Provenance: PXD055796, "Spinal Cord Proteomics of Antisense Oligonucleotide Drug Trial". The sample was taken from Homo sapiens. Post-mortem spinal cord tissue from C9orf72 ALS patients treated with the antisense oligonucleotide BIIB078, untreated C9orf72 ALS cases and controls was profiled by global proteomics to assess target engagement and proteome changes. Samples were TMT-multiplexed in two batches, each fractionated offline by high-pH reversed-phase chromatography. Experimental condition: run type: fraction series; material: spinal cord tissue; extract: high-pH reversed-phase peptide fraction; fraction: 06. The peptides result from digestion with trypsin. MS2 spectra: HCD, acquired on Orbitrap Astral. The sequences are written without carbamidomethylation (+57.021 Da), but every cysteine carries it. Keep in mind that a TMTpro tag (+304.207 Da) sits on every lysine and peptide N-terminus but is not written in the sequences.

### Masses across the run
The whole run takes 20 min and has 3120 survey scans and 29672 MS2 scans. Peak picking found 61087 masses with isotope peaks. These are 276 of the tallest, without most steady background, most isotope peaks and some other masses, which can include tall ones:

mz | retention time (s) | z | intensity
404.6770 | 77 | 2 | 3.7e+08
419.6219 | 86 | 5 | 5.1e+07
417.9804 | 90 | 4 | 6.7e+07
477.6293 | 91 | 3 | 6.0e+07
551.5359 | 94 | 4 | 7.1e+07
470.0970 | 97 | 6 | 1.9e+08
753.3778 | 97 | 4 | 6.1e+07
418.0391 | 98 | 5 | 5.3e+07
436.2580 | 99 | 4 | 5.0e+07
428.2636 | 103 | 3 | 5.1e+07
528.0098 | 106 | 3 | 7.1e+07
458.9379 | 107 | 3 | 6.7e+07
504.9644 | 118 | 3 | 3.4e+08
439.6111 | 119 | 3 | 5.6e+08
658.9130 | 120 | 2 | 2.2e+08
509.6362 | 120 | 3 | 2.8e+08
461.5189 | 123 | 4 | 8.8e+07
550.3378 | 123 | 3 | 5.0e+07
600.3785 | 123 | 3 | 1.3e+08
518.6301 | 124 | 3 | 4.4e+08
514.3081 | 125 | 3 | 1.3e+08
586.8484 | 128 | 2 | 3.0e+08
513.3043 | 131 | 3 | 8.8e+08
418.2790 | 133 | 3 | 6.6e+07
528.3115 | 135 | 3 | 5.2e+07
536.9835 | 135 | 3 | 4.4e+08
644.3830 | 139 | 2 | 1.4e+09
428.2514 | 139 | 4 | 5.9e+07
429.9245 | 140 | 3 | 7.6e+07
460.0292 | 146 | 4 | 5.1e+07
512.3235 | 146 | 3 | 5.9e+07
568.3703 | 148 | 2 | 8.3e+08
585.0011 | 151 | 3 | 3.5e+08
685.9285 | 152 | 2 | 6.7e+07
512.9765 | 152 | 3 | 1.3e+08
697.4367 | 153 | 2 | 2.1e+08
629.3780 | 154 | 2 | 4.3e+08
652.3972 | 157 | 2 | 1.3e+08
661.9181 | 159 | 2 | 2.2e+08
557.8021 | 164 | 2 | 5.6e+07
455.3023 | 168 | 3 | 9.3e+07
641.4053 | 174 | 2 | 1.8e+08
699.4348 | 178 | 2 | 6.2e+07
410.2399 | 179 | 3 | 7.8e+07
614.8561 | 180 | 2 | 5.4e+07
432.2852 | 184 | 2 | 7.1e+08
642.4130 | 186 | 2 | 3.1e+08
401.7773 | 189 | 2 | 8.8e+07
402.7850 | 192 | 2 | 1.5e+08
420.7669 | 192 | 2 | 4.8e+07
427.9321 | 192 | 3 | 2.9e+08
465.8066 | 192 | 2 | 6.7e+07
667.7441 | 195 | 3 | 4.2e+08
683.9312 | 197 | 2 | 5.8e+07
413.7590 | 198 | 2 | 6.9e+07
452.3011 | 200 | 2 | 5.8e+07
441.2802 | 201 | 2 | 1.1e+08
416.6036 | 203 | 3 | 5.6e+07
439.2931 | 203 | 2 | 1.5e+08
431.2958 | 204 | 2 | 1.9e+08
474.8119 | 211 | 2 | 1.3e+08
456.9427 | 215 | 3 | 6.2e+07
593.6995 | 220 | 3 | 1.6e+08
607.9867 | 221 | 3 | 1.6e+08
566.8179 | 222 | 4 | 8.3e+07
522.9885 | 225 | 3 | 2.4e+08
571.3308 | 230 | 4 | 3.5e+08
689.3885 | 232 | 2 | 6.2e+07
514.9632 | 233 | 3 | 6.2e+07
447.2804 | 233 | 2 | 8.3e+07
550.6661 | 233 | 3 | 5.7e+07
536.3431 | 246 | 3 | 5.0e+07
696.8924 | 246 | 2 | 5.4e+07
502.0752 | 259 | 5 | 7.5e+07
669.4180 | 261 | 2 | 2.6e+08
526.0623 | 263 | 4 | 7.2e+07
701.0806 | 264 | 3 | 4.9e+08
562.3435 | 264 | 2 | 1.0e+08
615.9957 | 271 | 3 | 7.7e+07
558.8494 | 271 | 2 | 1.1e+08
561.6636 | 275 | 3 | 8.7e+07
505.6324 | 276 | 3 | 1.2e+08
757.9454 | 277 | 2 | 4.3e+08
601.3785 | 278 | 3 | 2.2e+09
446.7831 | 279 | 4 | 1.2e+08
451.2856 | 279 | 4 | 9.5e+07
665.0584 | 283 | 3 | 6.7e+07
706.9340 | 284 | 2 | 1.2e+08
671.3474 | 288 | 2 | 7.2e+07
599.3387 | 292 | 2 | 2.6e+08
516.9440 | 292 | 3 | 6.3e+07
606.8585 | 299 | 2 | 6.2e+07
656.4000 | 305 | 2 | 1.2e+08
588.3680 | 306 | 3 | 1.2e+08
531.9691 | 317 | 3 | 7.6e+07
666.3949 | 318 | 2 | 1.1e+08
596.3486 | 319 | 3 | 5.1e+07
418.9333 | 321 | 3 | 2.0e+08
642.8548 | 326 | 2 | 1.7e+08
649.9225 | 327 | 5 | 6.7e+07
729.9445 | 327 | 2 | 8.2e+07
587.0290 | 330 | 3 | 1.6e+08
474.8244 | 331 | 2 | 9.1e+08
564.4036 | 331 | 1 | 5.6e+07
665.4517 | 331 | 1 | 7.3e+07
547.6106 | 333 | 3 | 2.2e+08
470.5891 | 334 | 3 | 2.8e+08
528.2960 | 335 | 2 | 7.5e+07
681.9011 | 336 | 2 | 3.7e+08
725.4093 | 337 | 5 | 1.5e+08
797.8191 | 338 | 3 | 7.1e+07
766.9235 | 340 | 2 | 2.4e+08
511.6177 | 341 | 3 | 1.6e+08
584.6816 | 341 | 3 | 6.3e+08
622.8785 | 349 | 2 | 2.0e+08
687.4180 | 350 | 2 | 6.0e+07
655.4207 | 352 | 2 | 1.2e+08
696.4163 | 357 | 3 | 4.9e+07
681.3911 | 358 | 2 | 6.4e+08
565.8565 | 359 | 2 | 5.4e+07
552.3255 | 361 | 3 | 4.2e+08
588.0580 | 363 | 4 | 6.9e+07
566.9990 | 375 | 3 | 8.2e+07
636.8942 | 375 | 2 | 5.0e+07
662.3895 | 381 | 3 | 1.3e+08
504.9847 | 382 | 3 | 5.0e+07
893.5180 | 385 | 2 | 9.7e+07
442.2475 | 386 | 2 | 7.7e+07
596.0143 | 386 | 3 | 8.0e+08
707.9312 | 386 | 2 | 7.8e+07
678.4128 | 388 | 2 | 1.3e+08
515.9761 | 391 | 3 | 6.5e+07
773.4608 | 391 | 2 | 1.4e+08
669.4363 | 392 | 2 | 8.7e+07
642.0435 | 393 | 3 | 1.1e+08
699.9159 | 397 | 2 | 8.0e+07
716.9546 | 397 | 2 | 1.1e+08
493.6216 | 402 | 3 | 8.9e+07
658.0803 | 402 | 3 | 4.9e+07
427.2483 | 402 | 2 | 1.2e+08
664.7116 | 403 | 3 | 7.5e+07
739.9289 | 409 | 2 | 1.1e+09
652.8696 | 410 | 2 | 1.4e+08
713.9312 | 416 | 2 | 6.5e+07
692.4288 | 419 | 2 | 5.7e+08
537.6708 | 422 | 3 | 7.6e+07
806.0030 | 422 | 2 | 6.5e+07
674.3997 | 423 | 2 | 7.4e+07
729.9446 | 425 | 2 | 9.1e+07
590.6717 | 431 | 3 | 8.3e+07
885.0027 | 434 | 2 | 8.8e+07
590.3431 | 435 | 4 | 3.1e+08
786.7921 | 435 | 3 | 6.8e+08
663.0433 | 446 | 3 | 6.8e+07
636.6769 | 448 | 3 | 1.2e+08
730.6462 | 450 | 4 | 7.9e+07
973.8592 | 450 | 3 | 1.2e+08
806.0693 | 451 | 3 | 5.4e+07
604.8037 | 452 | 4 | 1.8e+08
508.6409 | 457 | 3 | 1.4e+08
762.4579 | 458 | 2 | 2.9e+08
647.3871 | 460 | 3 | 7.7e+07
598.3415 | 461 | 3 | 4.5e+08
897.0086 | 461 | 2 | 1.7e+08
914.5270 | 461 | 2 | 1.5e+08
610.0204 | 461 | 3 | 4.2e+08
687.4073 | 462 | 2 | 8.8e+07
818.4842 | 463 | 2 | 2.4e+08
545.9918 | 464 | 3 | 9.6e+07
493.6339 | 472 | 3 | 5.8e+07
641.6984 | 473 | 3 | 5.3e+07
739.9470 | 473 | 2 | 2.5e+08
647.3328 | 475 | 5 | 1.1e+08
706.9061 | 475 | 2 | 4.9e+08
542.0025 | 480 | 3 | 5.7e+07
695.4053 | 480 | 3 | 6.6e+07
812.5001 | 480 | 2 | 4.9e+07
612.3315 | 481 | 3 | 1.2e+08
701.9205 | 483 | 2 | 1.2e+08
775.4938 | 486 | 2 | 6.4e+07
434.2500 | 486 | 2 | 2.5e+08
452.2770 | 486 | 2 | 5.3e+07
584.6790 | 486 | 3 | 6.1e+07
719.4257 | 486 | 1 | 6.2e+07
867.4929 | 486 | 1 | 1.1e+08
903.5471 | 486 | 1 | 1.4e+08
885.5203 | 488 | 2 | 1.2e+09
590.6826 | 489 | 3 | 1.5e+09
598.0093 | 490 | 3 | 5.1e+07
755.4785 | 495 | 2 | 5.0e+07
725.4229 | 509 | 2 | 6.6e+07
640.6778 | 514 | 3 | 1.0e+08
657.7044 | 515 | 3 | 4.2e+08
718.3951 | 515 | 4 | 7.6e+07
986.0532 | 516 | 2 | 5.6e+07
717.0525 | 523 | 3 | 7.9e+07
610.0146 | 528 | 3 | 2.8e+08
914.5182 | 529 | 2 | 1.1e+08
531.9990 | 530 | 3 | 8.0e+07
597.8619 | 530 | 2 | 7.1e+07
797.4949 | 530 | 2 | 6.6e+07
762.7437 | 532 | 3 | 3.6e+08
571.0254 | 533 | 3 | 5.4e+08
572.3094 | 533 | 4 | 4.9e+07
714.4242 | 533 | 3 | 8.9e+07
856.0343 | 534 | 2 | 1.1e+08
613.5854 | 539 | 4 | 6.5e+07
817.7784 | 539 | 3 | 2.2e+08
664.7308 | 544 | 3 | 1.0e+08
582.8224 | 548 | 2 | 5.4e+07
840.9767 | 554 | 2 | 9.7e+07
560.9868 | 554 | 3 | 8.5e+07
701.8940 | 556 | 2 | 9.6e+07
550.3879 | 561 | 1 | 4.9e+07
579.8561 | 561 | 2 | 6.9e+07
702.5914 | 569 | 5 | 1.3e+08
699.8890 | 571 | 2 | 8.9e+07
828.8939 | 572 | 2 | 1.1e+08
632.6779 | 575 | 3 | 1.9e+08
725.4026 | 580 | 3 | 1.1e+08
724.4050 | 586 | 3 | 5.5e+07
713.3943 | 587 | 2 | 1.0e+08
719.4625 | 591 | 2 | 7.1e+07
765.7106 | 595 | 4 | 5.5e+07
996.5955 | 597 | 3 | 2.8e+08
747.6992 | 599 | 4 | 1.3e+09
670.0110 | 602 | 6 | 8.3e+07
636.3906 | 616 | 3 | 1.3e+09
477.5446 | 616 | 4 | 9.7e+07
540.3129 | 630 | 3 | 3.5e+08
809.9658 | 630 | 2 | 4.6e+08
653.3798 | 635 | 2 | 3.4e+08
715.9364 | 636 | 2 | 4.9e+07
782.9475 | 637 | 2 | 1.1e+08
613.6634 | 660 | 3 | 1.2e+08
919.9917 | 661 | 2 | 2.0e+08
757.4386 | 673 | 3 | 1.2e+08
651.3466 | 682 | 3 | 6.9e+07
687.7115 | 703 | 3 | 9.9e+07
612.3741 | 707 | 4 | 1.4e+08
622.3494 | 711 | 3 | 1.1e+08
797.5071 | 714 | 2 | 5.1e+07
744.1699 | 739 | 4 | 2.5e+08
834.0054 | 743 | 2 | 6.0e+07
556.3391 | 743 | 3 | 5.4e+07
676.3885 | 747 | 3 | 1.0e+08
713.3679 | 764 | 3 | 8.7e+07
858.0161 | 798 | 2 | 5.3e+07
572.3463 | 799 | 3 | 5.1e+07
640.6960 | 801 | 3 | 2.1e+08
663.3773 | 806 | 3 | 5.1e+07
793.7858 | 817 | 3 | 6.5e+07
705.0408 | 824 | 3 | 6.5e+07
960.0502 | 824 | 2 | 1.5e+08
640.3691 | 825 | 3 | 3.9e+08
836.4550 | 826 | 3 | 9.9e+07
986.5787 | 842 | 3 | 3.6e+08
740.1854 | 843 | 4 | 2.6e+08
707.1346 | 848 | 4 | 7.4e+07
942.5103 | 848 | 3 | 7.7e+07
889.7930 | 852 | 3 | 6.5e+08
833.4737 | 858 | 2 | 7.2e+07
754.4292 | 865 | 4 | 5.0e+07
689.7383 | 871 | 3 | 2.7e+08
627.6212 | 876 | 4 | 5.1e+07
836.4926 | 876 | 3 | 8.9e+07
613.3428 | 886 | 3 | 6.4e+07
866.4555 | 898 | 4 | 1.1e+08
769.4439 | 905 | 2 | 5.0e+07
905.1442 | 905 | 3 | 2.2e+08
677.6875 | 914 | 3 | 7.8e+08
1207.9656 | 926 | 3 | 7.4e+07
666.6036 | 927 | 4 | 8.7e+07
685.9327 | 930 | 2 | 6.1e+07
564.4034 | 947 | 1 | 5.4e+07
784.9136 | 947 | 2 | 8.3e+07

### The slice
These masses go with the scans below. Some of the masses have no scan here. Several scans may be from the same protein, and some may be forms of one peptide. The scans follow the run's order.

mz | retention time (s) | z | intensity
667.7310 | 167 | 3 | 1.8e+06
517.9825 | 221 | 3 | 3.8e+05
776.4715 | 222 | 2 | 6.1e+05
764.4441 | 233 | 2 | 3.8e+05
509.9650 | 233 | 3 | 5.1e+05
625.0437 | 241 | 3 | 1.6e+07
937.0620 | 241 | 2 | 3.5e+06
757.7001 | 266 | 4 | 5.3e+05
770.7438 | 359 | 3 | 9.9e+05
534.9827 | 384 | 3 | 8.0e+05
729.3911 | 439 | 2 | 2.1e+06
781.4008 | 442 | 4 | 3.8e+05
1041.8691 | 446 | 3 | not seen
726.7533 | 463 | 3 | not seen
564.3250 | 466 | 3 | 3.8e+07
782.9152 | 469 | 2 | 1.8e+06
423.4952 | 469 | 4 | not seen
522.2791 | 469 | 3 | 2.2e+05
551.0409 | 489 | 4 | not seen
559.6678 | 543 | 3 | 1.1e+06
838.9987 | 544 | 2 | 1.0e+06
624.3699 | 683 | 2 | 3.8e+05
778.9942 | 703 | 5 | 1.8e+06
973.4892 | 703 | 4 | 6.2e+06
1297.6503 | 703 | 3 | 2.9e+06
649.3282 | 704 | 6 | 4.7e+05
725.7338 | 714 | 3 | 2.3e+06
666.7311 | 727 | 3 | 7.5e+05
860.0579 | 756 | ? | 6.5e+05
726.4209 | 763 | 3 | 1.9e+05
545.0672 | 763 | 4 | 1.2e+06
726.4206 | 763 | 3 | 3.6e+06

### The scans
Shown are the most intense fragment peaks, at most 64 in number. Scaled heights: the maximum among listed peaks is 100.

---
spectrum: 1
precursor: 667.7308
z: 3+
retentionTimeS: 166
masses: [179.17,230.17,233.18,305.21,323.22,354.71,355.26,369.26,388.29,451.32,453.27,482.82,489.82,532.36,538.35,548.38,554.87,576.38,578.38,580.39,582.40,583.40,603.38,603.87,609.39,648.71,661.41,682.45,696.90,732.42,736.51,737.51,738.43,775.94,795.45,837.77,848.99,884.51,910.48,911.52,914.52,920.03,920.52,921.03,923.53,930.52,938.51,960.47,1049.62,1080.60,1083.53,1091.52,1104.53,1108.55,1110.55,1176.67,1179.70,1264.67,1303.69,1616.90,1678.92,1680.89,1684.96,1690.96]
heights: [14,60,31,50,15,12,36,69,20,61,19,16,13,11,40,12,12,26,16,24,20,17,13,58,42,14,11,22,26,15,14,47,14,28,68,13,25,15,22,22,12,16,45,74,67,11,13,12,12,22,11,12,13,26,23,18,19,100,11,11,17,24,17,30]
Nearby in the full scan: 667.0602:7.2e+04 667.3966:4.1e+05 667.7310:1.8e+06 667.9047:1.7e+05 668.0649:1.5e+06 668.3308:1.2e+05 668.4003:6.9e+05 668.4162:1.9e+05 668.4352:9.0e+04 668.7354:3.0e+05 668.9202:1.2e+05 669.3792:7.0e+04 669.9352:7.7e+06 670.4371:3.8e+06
Best match: KPSGLN[Deamidated]GEASK [almost certain]
Fragment assignments: 305.21 intact tag | 369.26 b1^2 | 451.32 y1 | 489.82 b4^2 | 538.35 y2 | 603.87 b6^2 | 609.39 y3 | 696.90 b8^2 | 732.42 b9^2 | 737.51 b1 | 738.43 y4 | 775.94 b10^2 | 795.45 y5 | 910.48 y6 | 1080.60 y8 | 1264.67 y10

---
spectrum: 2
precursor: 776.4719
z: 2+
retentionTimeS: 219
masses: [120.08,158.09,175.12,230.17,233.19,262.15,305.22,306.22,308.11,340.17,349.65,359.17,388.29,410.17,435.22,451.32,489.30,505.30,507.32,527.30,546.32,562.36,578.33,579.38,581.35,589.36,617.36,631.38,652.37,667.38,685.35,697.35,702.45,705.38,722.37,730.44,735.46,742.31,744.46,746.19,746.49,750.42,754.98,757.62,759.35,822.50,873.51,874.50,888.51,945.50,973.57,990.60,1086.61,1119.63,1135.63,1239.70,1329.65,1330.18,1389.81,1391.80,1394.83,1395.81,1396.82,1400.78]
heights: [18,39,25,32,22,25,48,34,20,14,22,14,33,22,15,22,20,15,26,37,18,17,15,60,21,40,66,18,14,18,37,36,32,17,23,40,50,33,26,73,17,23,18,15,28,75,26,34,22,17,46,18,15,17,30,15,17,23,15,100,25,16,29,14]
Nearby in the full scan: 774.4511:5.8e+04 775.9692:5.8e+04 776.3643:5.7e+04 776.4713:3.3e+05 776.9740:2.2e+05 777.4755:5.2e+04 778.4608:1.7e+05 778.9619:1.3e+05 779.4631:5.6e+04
Best match: PSGAISGVQK [almost certain]
Fragment assignments: 305.22 intact tag | 451.32 y1 | 489.30 b2 | 546.32 b3 | 562.36 y2-NH3 | 579.38 y2 | 589.36 a4 | 617.36 b4 | 730.44 b5 | 735.46 y4 | 822.50 y5 | 874.50 b7 | 973.57 b8

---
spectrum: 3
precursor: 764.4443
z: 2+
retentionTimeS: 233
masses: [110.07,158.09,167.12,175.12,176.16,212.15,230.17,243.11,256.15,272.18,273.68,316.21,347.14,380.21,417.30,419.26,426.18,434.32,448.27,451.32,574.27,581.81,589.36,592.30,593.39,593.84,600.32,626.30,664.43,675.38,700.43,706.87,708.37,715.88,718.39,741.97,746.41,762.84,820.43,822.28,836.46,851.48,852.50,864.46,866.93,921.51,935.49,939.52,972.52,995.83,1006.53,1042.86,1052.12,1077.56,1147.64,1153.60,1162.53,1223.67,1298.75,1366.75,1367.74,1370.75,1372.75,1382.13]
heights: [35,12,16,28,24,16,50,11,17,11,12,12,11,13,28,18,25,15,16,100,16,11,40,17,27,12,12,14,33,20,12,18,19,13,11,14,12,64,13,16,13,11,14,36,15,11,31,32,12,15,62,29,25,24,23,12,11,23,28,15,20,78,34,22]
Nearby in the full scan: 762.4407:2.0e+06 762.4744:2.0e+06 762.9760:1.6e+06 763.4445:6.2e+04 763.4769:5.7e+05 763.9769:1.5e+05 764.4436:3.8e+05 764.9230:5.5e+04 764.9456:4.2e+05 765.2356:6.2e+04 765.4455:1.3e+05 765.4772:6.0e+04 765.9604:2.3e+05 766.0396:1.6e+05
Best match: GGGISGMAAAK [almost certain]
Fragment assignments: 419.26 b2 | 451.32 y1 | 589.36 b4 | 593.39 y3 | 664.43 y4 | 836.46 a7 | 852.50 y6 | 864.46 b7 | 921.51 y7-H2O | 935.49 b8 | 939.52 y7 | 1006.53 b9 | 1077.56 b10

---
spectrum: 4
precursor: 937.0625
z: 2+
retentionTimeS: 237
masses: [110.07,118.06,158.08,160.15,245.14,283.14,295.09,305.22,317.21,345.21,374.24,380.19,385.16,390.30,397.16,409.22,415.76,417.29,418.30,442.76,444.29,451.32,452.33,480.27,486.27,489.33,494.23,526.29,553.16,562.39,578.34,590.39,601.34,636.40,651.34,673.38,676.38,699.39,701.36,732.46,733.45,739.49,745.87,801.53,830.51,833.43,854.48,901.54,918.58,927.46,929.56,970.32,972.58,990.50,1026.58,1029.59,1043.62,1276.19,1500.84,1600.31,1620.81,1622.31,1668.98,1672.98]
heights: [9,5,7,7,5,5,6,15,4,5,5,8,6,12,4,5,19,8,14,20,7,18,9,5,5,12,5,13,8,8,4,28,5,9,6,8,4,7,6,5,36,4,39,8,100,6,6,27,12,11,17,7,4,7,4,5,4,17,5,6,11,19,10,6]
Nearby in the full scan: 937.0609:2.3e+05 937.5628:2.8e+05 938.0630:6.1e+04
Best match: IATPR[Deamidated]GAAPPGQK [highly likely]
Fragment assignments: 283.14 internal PGQ | 305.22 intact tag | 380.19 internal PPGQ | 390.30 a1 | 418.30 b1 | 442.76 b6-NH3^2 | 451.32 y1 | 489.33 b2 | 562.39 a3 | 590.39 b3 | 636.40 y3 | 733.45 y4 | 830.51 y5 | 901.54 b6 | 972.58 b7 | 1026.58 b8-NH3 | 1029.59 y8 | 1043.62 b8

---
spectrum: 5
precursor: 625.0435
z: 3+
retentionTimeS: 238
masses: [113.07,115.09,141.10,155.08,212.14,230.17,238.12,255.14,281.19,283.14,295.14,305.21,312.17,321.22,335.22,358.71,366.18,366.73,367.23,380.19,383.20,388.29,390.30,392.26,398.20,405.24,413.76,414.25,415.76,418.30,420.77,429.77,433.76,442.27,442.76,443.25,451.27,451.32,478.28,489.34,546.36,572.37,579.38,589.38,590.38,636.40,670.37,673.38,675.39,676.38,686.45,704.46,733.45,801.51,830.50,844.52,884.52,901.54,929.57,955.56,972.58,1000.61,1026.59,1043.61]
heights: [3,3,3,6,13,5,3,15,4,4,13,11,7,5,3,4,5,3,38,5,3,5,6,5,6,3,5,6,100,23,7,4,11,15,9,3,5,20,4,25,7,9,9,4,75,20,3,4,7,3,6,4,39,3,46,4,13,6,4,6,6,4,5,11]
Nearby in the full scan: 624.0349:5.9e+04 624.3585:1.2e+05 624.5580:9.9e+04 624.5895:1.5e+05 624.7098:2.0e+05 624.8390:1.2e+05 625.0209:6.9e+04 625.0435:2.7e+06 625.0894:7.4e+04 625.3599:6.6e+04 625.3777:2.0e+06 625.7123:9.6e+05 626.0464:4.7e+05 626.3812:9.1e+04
Same neutral mass as scan 4, in a different charge state and at about the same time. Recurring here: scan 4's b3, b6, b7, b8, y1, y3, y4 and y5.
Best match: IATPR[Deamidated]GAAPPGQK [highly likely]
Fragment assignments: 155.08 internal PG | 255.14 internal PR[Deamidated] | 283.14 internal PGQ | 305.21 intact tag | 312.17 internal PR[Deamidated]G | 358.71 y4-NH3^2 | 367.23 y4^2 | 380.19 internal PPGQ | 383.20 internal PR[Deamidated]GA | 390.30 a1 | 413.76 b5-H2O^2 | 414.25 b5-NH3^2 | 415.76 y5^2 | 418.30 b1 | 442.27 b6-H2O^2 | 442.76 b6-NH3^2 | 451.27 b6^2 | 451.32 y1 | 478.28 b7-NH3^2 | 489.34 b2 | 572.37 b3-H2O | 579.38 y2 | 590.38 b3 | 636.40 y3 | 733.45 y4 | 830.50 y5 | 844.52 b5 | 884.52 b6-NH3 | 901.54 b6 | 955.56 b7-NH3 | 972.58 b7 | 1026.59 b8-NH3 | 1043.61 b8

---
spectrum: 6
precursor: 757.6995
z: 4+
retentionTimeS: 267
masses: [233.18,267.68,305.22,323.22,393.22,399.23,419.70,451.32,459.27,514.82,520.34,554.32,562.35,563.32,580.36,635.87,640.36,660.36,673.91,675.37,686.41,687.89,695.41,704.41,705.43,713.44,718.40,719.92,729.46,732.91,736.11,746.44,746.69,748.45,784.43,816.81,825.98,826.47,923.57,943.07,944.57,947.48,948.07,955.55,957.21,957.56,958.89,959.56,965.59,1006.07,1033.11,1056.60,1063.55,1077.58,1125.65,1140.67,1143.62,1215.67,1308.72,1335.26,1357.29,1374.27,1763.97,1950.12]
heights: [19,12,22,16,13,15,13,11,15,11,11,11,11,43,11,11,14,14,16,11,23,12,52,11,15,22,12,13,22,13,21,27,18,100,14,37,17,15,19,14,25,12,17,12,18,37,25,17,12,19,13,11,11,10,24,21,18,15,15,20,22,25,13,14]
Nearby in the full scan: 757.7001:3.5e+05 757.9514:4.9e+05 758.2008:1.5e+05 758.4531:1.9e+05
Best match: KEGSDGPLATSKPVPAEK [highly likely]
Fragment assignments: 305.22 intact tag | 451.32 y1 | 554.32 b5-H2O^2 | 562.35 y2-H2O | 563.32 b5^2 | 580.36 y2 | 640.36 b7^2 | 687.89 b8-H2O^2 | 695.41 b12^3 | 748.45 y4 | 816.81 b16^3 | 826.47 b11^2 | 923.57 b3 | 943.07 y13-H2O^2 | 944.57 y6 | 1125.65 b5 | 1140.67 b14^2

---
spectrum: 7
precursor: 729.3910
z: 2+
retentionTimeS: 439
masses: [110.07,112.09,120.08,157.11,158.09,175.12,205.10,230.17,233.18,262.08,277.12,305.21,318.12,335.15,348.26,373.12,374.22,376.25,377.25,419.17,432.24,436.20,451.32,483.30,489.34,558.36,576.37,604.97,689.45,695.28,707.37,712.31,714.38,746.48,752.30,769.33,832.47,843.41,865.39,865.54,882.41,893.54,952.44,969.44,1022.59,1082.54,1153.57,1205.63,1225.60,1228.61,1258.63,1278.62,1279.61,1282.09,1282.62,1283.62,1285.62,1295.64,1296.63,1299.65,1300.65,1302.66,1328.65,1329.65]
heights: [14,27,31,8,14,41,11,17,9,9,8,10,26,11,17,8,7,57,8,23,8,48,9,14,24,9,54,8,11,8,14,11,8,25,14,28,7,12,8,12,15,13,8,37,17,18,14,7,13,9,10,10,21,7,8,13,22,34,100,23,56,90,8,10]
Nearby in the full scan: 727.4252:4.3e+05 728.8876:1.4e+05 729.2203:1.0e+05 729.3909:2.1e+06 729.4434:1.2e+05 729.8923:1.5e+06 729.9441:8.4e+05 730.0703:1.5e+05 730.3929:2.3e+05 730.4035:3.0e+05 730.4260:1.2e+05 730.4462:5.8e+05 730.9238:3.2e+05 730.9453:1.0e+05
Best match: ALSIGFETCR [almost certain]
Fragment assignments: 112.09 immonium R-NH3 | 120.08 immonium F | 157.11 y1-H2O | 158.09 y1-NH3 | 175.12 y1 | 205.10 internal GF | 262.08 internal TC | 277.12 internal FE | 305.21 intact tag | 318.12 y2-NH3 | 335.15 y2 | 348.26 a1 | 376.25 b1 | 419.17 y3-NH3 | 436.20 y3 | 489.34 b2 | 558.36 b3-H2O | 576.37 b3 | 689.45 b4 | 695.28 y5-NH3 | 712.31 y5 | 746.48 b5 | 752.30 y6-NH3 | 769.33 y6 | 865.39 y7-NH3 | 865.54 a6 | 882.41 y7 | 893.54 b6 | 952.44 y8-NH3 | 969.44 y8 | 1022.59 b7 | 1082.54 y9

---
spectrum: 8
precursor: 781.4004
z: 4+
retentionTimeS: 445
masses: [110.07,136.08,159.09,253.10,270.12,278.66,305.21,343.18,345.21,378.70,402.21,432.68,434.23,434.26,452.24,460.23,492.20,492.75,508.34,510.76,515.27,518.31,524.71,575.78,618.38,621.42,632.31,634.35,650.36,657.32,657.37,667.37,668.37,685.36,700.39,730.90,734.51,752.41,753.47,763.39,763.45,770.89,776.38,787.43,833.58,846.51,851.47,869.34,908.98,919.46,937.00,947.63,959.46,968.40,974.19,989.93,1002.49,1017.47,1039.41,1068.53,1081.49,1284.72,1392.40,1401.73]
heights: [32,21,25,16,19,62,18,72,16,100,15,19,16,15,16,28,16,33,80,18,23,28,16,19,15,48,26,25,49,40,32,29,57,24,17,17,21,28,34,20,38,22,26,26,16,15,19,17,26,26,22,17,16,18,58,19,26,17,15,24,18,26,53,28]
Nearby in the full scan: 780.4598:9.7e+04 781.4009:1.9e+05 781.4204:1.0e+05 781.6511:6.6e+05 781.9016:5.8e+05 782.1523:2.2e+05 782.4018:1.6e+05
Best match: HNEAYTWTNPTCCVHNVIIGK [almost certain]
Fragment assignments: 110.07 immonium H | 136.08 immonium Y | 159.09 immonium W | 278.66 b2^2 | 305.21 intact tag | 343.18 b3^2 | 378.70 b4^2 | 460.23 b5^2 | 508.34 y2 | 510.76 b6^2 | 621.42 y3 | 657.37 a3 | 685.36 b3 | 734.51 y4 | 752.41 y10^2 | 833.58 y5 | 919.46 b5 | 947.63 y6 | 1002.49 b6-H2O

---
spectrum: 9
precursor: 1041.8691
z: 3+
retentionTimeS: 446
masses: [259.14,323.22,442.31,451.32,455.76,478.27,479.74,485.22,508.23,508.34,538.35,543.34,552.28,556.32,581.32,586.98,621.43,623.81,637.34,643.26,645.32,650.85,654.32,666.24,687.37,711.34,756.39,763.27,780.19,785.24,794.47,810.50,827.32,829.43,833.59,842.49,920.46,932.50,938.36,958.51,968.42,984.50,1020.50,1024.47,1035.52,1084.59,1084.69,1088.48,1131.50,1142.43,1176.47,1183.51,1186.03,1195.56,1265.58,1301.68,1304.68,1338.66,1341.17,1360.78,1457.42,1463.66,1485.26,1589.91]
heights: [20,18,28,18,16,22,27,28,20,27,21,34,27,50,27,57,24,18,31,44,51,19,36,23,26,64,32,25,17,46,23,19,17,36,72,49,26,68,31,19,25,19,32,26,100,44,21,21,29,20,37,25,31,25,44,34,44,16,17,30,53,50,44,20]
Best match: HNEAYTWTNPTCCVHNVIIGK via the M+1 peak [almost certain]
Fragment assignments: 451.32 y1 | 508.34 y2 | 556.32 b2 | 621.43 y3 | 645.32 b8-H2O^2 | 654.32 b8^2 | 711.34 b9^2 | 756.39 b4 | 833.59 y5 | 1020.50 b6 | 1035.52 precursor-H2O^3 | 1084.69 y7 | 1088.48 b15^2 | 1186.03 b17-H2O^2 | 1341.17 y20^2

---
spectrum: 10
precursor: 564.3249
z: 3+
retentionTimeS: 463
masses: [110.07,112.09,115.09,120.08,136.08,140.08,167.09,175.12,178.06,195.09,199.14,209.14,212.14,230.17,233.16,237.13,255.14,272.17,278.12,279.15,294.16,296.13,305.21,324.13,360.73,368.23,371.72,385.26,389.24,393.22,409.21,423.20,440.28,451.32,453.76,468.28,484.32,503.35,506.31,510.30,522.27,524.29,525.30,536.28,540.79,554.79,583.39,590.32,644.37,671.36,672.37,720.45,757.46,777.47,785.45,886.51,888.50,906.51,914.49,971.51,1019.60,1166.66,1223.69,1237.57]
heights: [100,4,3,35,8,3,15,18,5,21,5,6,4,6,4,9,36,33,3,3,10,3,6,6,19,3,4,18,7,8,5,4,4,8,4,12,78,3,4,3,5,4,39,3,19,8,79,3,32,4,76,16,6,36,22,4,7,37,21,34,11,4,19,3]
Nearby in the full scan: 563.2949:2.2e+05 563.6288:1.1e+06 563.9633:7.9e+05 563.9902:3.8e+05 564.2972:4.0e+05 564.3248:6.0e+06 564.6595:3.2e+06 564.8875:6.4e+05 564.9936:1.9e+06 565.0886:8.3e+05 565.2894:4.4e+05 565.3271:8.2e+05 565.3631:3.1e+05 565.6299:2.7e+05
Best match: YGFIEGHVVIPR [almost certain]
Fragment assignments: 110.07 immonium H | 112.09 immonium R-NH3 | 120.08 immonium F | 136.08 immonium Y | 167.09 internal GH-CO | 175.12 y1 | 195.09 internal GH | 199.14 internal VV | 209.14 internal HV-CO | 237.13 internal HV | 255.14 y2-NH3 | 272.17 y2 | 294.16 internal GHV | 305.21 intact tag | 324.13 internal EGH | 360.73 y6^2 | 368.23 y3-NH3 | 385.26 y3 | 389.24 y7^2 | 393.22 internal GHVV | 423.20 internal EGHV | 440.28 a1 | 453.76 y8^2 | 468.28 b1 | 484.32 y4 | 510.30 y9^2 | 525.30 b2 | 554.79 b7^2 | 583.39 y5 | 644.37 a3 | 672.37 b3 | 720.45 y6 | 757.46 a4 | 777.47 y7 | 785.45 b4 | 888.50 y8-H2O | 906.51 y8 | 914.49 b5 | 971.51 b6 | 1019.60 y9 | 1166.66 y10 | 1223.69 y11

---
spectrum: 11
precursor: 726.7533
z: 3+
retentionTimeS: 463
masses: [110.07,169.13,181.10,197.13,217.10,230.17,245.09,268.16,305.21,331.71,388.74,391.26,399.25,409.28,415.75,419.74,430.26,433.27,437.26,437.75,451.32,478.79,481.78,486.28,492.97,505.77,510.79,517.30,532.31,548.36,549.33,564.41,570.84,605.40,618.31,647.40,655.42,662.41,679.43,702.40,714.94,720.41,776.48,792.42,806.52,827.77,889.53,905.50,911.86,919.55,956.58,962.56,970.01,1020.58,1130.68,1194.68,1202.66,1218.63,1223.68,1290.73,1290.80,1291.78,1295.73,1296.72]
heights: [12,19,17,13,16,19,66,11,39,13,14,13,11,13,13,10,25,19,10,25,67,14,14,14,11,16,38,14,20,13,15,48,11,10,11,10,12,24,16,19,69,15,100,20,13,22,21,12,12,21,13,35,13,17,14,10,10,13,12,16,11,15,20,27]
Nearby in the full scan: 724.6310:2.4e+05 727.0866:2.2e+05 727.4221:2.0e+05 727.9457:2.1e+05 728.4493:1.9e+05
Best match: SR[Deamidated]LQTAPVPM[Oxidation]PDLK [more likely than not] or SR[Deamidated]LQTAPVP[Oxidation]MPDLK [less likely]
The fragments leave the site open.
Fragment assignments (top candidate): 268.16 internal APV | 305.21 intact tag | 331.71 b3^2 | 388.74 y4^2 | 437.26 b5-H2O^2 | 437.75 b5-NH3^2 | 451.32 y1 | 478.79 y6-CH4SO^2 | 481.78 b6^2 | 510.79 y6^2 | 532.31 b2-NH3 | 549.33 b2 | 564.41 y2 | 570.84 b8-H2O^2 | 662.41 b3 | 679.43 y3 | 776.48 y4 | 905.50 y5-H2O | 956.58 y6-CH4SO | 962.56 b6 | 1020.58 y6

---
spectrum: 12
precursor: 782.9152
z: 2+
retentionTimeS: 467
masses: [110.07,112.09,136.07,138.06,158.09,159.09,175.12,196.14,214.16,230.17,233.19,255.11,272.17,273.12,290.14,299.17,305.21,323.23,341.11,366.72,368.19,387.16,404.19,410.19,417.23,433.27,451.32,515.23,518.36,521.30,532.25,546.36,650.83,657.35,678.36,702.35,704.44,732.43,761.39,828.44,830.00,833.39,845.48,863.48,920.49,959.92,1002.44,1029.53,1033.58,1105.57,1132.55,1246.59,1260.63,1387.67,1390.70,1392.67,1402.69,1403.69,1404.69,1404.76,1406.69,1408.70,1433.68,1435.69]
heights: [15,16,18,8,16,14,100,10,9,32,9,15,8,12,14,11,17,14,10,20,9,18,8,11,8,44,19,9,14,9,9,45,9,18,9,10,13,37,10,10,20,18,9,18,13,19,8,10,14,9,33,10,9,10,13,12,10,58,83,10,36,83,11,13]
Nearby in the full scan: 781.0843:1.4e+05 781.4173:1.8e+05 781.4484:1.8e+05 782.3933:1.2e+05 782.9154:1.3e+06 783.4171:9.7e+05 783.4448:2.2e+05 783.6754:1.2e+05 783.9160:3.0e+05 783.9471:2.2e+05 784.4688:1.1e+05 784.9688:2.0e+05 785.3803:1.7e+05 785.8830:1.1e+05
Best match: QLWMGLQNDR [almost certain]
Fragment assignments: 112.09 immonium R-NH3 | 158.09 y1-NH3 | 159.09 immonium W | 175.12 y1 | 273.12 y2-NH3 | 290.14 y2 | 299.17 internal GLQ | 305.21 intact tag | 387.16 y3-NH3 | 404.19 y3 | 433.27 b1 | 518.36 a2 | 532.25 y4 | 546.36 b2 | 702.35 y6 | 704.44 a3 | 732.43 b3 | 833.39 y7 | 863.48 b4 | 920.49 b5 | 1002.44 y8-NH3 | 1033.58 b6 | 1132.55 y9 | 1390.70 b9

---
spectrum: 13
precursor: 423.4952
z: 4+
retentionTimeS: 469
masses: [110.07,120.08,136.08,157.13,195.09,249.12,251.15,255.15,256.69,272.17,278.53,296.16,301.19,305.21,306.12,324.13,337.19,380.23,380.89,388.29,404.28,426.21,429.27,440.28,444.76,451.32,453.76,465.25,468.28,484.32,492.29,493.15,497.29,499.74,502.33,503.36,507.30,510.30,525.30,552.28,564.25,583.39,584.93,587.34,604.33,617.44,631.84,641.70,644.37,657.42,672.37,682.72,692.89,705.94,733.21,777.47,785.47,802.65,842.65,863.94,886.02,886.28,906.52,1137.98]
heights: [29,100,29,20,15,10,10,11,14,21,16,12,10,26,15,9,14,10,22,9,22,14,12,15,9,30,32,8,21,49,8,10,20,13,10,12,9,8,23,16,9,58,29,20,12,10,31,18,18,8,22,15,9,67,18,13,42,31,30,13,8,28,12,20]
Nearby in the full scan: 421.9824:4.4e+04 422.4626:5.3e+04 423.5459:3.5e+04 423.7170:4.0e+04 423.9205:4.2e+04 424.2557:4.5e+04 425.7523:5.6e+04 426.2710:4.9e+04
The same neutral mass as scan 10, in a different charge state and at about the same time. The peaks in common include scan 10's b3, y2, y4, y5, y7, y8, y8^2 and y9^2.
Best match: YGFIEGHVVIPR [almost certain]
Fragment assignments: 110.07 immonium H | 120.08 immonium F | 136.08 immonium Y | 195.09 internal GH | 255.15 y2-NH3 | 272.17 y2 | 305.21 intact tag | 306.12 internal EGH-H2O | 324.13 internal EGH | 440.28 a1 | 444.76 y8-H2O^2 | 453.76 y8^2 | 468.28 b1 | 484.32 y4 | 510.30 y9^2 | 525.30 b2 | 583.39 y5 | 604.33 b8^2 | 644.37 a3 | 672.37 b3 | 777.47 y7 | 906.52 y8

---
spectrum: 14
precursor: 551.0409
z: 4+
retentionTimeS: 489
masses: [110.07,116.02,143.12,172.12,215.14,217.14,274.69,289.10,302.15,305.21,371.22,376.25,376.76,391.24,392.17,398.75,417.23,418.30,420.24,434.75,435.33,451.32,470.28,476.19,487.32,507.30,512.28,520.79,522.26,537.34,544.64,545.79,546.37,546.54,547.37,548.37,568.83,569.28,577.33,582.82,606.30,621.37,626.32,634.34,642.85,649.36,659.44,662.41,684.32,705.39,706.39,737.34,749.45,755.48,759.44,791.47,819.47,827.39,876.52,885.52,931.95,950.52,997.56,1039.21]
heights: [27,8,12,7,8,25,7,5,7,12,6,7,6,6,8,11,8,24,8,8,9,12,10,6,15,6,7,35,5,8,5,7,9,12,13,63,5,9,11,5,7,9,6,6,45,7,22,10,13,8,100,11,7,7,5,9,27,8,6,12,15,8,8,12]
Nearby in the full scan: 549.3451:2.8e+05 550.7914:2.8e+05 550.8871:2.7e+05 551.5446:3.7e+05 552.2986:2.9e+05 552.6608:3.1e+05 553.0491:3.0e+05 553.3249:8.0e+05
Best match: LCAGIMITAS[Phospho]HNPK [almost certain]
Fragment assignments: 110.07 immonium H | 274.69 y2^2 | 289.10 internal CAG | 302.15 internal GIM | 305.21 intact tag | 418.30 b1 | 434.75 y5-H3PO4^2 | 451.32 y1 | 520.79 y7-H3PO4^2 | 546.54 precursor-H2O^4 | 548.37 y2 | 577.33 y8-H3PO4^2 | 621.37 a3 | 626.32 y8^2 | 642.85 y9-H3PO4^2 | 649.36 b3 | 662.41 y3 | 706.39 b4 | 791.47 a5 | 819.47 b5 | 827.39 b12^2 | 950.52 b6

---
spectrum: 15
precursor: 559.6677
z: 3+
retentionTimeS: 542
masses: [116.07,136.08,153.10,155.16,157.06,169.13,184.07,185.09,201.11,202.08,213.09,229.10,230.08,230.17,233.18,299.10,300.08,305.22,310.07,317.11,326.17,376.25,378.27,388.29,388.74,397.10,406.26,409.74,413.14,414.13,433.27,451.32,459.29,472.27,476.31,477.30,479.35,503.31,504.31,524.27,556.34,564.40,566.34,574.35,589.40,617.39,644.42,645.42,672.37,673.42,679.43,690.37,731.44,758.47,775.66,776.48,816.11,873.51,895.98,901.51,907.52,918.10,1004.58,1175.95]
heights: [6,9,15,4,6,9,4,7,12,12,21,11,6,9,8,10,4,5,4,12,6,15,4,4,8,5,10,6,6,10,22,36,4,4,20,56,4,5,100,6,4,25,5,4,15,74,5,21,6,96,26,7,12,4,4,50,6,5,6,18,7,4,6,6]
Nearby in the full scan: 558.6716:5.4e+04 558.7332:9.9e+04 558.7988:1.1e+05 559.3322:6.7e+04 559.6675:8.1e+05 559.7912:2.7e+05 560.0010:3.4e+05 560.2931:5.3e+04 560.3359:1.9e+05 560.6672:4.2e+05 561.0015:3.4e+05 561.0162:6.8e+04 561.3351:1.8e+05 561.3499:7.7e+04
Best match: TAPVPMPDLK [almost certain]
Fragment assignments: 326.17 internal PDL | 378.27 a1 | 388.74 y4^2 | 406.26 b1 | 451.32 y1 | 459.29 b2-H2O | 477.30 b2 | 556.34 b3-H2O | 564.40 y2 | 574.35 b3 | 645.42 a4 | 673.42 b4 | 679.43 y3 | 758.47 y4-H2O | 776.48 y4 | 873.51 a6 | 901.51 b6 | 907.52 y5 | 1004.58 y6

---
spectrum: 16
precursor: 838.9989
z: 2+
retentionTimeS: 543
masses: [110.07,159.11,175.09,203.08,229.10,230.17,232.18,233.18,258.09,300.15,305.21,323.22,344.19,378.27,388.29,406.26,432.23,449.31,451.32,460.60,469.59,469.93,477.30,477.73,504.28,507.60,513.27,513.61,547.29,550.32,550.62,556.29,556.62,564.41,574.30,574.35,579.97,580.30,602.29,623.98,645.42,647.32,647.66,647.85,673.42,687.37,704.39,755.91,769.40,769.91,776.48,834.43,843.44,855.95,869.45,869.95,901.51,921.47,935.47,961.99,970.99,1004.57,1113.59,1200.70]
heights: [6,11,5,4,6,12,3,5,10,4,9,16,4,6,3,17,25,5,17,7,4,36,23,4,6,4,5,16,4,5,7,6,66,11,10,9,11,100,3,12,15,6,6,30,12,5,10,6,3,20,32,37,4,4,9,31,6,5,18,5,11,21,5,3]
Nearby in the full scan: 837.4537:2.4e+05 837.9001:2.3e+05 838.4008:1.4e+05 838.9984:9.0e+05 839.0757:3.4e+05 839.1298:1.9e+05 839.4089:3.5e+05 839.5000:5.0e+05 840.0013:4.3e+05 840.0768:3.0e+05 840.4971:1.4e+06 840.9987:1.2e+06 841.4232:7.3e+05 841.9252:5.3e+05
The same neutral mass as scan 15, at another charge and at about the same time. Recurring here: scan 15's b2, b3, b4, b6, y1, y2, y4 and y6.
Best match: TAPVPMPDLK [almost certain]
Fragment assignments: 305.21 intact tag | 378.27 a1 | 406.26 b1 | 449.31 a2 | 451.32 y1 | 477.30 b2 | 564.41 y2 | 574.35 b3 | 645.42 a4 | 673.42 b4 | 776.48 y4 | 901.51 b6 | 1004.57 y6 | 1113.59 b8 | 1200.70 y8

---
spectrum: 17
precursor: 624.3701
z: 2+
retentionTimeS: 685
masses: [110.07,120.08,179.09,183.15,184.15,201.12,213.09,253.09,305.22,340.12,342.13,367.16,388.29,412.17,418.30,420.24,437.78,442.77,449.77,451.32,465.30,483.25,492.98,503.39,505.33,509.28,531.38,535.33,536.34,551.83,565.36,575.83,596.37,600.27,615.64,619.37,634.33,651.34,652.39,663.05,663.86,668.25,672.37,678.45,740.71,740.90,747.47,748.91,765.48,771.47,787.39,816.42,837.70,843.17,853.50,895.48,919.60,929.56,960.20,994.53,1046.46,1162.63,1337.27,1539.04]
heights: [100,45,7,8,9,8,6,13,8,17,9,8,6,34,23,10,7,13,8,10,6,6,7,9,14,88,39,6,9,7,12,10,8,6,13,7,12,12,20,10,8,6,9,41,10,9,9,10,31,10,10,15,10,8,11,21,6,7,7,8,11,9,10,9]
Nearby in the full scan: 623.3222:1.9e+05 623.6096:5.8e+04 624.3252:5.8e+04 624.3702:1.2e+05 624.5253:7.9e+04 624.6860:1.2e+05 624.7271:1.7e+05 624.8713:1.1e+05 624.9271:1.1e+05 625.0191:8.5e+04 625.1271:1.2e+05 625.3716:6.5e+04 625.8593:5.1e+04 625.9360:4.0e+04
Best match: LLFSHDLV [highly likely]
Fragment assignments: 110.07 immonium H | 120.08 immonium F | 253.09 internal HD | 305.22 intact tag | 340.12 internal SHD | 418.30 b1 | 442.77 b5-H2O^2 | 483.25 y4 | 503.39 a2 | 509.28 b6^2 | 531.38 b2 | 678.45 b3 | 747.47 b4-H2O | 765.48 b4

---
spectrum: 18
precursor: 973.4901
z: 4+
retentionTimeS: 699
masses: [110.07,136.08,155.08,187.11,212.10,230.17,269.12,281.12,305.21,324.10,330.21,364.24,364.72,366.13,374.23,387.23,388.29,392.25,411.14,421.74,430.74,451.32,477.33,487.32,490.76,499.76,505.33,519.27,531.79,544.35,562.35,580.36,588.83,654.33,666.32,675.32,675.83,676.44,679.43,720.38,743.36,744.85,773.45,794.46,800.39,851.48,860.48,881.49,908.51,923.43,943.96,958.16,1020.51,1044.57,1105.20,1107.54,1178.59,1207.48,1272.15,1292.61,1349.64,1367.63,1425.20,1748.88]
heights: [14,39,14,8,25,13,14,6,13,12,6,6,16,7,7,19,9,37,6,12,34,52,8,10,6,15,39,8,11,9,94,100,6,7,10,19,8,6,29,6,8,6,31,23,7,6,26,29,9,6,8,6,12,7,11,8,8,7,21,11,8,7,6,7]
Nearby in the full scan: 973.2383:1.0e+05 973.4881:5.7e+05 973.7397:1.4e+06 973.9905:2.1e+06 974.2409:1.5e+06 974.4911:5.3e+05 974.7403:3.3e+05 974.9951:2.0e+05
Best match: SLGPNSCSANGPGLYLIHGPNLYCYSDVEK [almost certain]
Fragment assignments: 110.07 immonium H | 136.08 immonium Y | 155.08 internal GP | 212.10 internal PN | 269.12 internal GPN | 305.21 intact tag | 324.10 internal YC | 366.13 internal YSD | 392.25 b1 | 451.32 y1 | 477.33 a2 | 487.32 b2-H2O | 505.33 b2 | 562.35 b3 | 580.36 y2 | 675.32 y8-H2O^2 | 679.43 y3 | 773.45 b5 | 794.46 y4 | 860.48 b6 | 881.49 y5 | 1020.51 b7 | 1107.54 b8 | 1178.59 b9 | 1292.61 b10 | 1349.64 b11 | 1367.63 y8

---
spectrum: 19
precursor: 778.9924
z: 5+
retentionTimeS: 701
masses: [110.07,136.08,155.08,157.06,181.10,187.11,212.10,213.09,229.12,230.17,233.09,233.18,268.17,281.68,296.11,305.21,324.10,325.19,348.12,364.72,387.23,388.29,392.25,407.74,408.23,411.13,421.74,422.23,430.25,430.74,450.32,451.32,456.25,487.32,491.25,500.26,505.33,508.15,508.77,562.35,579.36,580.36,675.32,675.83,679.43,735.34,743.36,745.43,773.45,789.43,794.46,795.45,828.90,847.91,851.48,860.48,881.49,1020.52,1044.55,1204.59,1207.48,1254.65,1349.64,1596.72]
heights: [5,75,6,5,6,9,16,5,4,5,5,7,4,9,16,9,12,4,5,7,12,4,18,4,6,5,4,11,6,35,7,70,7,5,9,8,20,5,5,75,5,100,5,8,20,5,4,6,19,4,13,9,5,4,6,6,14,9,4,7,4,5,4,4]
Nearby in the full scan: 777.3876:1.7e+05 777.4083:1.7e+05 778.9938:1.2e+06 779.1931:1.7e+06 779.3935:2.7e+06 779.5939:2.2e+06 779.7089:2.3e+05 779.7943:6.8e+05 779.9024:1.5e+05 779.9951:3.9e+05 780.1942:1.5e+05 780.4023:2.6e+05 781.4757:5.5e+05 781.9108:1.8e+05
The same neutral mass as scan 18, at another charge and at about the same time. Shared peaks include scan 18's b6, b7, b11, y1, y2, y3, y4 and y5.
Best match: SLGPNSCSANGPGLYLIHGPNLYCYSDVEK [highly likely]
Fragment assignments: 110.07 immonium H | 136.08 immonium Y | 155.08 internal GP | 212.10 internal PN | 229.12 internal VE | 268.17 internal LGP | 281.68 y2-H2O^2 | 296.11 internal YC-CO | 305.21 intact tag | 324.10 internal YC | 325.19 internal PNL | 392.25 b1 | 411.13 internal CYS | 451.32 y1 | 487.32 b2-H2O | 505.33 b2 | 562.35 b3 | 580.36 y2 | 675.32 y8-H2O^2 | 679.43 y3 | 773.45 b5 | 794.46 y4 | 860.48 b6 | 881.49 y5 | 1020.52 b7 | 1044.55 y6 | 1204.59 y7 | 1349.64 b11

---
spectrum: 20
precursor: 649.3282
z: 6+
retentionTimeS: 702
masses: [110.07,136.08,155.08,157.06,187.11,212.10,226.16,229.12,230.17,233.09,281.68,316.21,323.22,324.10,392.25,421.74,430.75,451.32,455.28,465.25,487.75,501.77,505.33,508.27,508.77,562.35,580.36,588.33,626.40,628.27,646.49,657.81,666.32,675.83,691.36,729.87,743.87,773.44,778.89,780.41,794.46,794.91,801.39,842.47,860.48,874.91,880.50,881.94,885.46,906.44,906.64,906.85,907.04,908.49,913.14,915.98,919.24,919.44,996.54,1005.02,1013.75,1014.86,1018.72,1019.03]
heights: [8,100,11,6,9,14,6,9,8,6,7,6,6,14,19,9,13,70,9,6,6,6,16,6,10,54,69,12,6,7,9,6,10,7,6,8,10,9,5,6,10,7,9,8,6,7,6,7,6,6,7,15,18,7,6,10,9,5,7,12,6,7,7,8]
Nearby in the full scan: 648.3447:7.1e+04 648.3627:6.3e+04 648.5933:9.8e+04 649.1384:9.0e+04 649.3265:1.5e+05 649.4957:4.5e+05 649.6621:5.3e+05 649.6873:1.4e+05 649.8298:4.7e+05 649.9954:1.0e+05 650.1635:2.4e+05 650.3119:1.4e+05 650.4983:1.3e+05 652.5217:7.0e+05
Same neutral mass as scan 19, at another charge and at about the same time. Recurring here: scan 19's b1, b2, b3, b5, b6, y1, y2 and y4.
Best match: SLGPNSCSANGPGLYLIHGPNLYCYSDVEK [highly likely]
Fragment assignments: 110.07 immonium H | 136.08 immonium Y | 155.08 internal GP | 212.10 internal PN | 226.16 y1^2 | 229.12 internal VE | 281.68 y2-H2O^2 | 324.10 internal YC | 392.25 b1 | 451.32 y1 | 505.33 b2 | 562.35 b3 | 580.36 y2 | 646.49 precursor-NH3^6 | 773.44 b5 | 794.46 y4 | 842.47 b6-H2O | 860.48 b6

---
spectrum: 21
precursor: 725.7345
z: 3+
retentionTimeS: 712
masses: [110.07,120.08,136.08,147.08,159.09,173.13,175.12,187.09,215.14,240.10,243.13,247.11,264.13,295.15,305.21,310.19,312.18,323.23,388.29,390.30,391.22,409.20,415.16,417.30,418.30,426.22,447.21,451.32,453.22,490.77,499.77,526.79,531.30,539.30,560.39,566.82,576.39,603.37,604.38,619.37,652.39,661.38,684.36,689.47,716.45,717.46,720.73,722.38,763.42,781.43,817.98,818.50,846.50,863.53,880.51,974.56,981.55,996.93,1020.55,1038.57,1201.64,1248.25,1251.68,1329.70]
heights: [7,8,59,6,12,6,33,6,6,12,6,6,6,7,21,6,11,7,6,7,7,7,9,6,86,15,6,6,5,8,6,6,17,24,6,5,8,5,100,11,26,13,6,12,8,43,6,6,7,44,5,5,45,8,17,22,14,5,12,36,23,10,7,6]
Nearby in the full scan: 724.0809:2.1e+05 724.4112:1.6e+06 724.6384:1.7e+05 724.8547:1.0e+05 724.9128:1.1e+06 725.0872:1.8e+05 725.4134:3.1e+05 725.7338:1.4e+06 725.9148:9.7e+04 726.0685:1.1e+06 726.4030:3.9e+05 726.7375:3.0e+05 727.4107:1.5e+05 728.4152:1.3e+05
Best match: LWIEQYGTVEILNHR [almost certain]
Fragment assignments: 110.07 immonium H | 136.08 immonium Y | 159.09 immonium W | 175.12 y1 | 215.14 internal IE-CO | 243.13 internal IE | 295.15 y2-NH3 | 305.21 intact tag | 312.18 y2 | 390.30 a1 | 391.22 y6^2 | 409.20 y3-NH3 | 418.30 b1 | 426.22 y3 | 539.30 y4 | 576.39 a2 | 604.38 b2 | 652.39 y5 | 689.47 a3 | 717.46 b3 | 763.42 y6-H2O | 781.43 y6 | 818.50 a4 | 846.50 b4 | 880.51 y7 | 974.56 b5 | 981.55 y8 | 1020.55 y9-H2O | 1038.57 y9 | 1201.64 y10 | 1329.70 y11

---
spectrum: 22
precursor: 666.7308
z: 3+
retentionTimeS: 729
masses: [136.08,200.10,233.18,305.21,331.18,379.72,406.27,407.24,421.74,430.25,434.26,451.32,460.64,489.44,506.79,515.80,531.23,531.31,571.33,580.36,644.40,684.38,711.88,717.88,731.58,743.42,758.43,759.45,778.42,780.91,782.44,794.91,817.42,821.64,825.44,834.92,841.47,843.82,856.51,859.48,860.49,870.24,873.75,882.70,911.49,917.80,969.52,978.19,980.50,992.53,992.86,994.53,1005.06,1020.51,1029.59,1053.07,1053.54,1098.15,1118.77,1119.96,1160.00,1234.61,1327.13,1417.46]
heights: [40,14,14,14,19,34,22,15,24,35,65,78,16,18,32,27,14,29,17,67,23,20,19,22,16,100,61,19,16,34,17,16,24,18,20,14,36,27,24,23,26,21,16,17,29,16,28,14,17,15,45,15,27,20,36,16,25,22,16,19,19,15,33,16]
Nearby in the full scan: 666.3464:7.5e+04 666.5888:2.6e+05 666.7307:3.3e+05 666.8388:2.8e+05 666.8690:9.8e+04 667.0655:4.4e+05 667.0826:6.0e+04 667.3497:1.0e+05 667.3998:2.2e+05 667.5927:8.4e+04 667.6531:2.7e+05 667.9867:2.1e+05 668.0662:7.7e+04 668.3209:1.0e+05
Best match: EPLNTIGLIYEK [almost certain]
Fragment assignments: 136.08 immonium Y | 305.21 intact tag | 406.27 a1 | 434.26 b1 | 451.32 y1 | 531.31 b2 | 580.36 y2 | 644.40 b3 | 743.42 y3 | 758.43 b4 | 841.47 b5-H2O | 856.51 y4 | 859.48 b5 | 1029.59 b7

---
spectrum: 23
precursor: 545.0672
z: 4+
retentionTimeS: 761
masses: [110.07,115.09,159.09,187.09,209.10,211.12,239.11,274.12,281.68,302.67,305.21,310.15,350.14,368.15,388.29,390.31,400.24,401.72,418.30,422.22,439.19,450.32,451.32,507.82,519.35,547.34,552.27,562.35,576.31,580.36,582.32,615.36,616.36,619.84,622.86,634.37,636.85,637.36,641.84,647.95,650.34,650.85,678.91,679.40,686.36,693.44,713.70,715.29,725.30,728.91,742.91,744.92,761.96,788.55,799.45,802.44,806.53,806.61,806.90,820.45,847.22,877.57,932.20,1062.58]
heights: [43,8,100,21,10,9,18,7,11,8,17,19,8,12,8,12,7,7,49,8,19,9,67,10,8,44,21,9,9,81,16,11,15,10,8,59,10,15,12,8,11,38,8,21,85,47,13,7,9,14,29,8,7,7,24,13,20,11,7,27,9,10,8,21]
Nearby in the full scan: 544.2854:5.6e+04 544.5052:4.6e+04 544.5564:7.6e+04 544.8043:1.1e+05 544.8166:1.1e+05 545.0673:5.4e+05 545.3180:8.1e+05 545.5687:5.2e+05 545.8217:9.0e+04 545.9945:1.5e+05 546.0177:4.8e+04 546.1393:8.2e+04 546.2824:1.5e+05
Best match: IESWLETHALLEK [almost certain]
Fragment assignments: 110.07 immonium H | 159.09 immonium W | 209.10 internal HA | 211.12 internal TH-CO | 239.11 internal TH | 274.12 internal SW | 281.68 y2-H2O^2 | 305.21 intact tag | 310.15 internal THA | 350.14 internal ETH-H2O | 368.15 internal ETH | 390.31 a1 | 418.30 b1 | 439.19 internal ETHA | 451.32 y1 | 507.82 y6^2 | 519.35 a2 | 547.34 b2 | 562.35 y2-H2O | 580.36 y2 | 616.36 b3-H2O | 622.86 y8^2 | 634.37 b3 | 641.84 b8-H2O^2 | 650.85 b8^2 | 679.40 y9^2 | 686.36 b9^2 | 693.44 y3 | 742.91 b10^2 | 799.45 b11^2 | 802.44 b4-H2O | 806.53 y4 | 820.45 b4 | 877.57 y5 | 1062.58 b6

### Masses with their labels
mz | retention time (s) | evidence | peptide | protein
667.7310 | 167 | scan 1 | KPSGLN[Deamidated]GEASK | CD44
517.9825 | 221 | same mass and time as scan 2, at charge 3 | PSGAISGVQK | TBK1
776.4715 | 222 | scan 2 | PSGAISGVQK | TBK1
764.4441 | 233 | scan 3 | GGGISGMAAAK | MAOB
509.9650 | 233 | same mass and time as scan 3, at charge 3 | GGGISGMAAAK | MAOB
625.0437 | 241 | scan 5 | IATPR[Deamidated]GAAPPGQK | MAPT
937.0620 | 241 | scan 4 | IATPR[Deamidated]GAAPPGQK | MAPT
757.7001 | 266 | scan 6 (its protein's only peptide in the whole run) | KEGSDGPLATSKPVPAEK | SRPRA (rests on one peptide)
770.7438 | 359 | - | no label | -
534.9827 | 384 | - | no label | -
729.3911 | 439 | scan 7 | ALSIGFETCR | CD44
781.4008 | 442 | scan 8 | HNEAYTWTNPTCCVHNVIIGK | OSBPL2
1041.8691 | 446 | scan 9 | HNEAYTWTNPTCCVHNVIIGK via the M+1 peak | OSBPL2
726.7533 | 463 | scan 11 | SR[Deamidated]LQTAPVPM[Oxidation]PDLK (site uncertain) | MAPT
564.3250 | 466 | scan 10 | YGFIEGHVVIPR | CD44
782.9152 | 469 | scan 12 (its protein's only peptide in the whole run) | QLWMGLQNDR | ATG5 (rests on one peptide)
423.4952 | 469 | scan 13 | YGFIEGHVVIPR | CD44
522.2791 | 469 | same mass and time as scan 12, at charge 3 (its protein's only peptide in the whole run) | QLWMGLQNDR | ATG5 (rests on one peptide)
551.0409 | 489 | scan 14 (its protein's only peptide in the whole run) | LCAGIMITAS[Phospho]HNPK | PGM2 (rests on one peptide)
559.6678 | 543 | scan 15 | TAPVPMPDLK | MAPT
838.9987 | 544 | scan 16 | TAPVPMPDLK | MAPT
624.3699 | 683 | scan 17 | LLFSHDLV | UBE2O
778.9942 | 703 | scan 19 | SLGPNSCSANGPGLYLIHGPNLYCYSDVEK | HPX
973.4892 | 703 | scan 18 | SLGPNSCSANGPGLYLIHGPNLYCYSDVEK | HPX
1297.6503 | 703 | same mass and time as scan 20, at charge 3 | SLGPNSCSANGPGLYLIHGPNLYCYSDVEK | HPX
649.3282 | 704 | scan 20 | SLGPNSCSANGPGLYLIHGPNLYCYSDVEK | HPX
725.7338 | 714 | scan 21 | LWIEQYGTVEILNHR | OSBPL2
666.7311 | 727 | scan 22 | EPLNTIGLIYEK | TBK1
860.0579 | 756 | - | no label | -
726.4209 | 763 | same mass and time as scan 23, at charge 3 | IESWLETHALLEK | UBE2O
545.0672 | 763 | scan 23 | IESWLETHALLEK | UBE2O
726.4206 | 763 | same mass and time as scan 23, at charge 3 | IESWLETHALLEK | UBE2O

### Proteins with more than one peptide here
- Scans 1, 7, 10 and 13: 3 peptides of CD44 antigen (CD44, P16070). These scans cover residues 69-90 and 695-705 of its 742 residues.
- Scans 2 and 22: 2 peptides of Serine/threonine-protein kinase TBK1 (TBK1, Q9UHD2). These scans cover residues 242-251 and 385-396 of its 729 residues.
- Scans 4, 5, 11, 15 and 16: 3 peptides of Microtubule-associated protein tau (MAPT, P10636). These scans cover residues 468-480 and 558-571 of its 758 residues.
- Scans 8, 9 and 21: 2 peptides of Oxysterol-binding protein-related protein 2 (OSBPL2, Q9H1P3). These scans cover residues 226-261 of its 480 residues.
- Scans 17 and 23: 2 peptides of (E3-independent) E2 ubiquitin-conjugating enzyme (UBE2O, Q9C0C9). These scans cover residues 59-66 and 1142-1154 of its 1292 residues.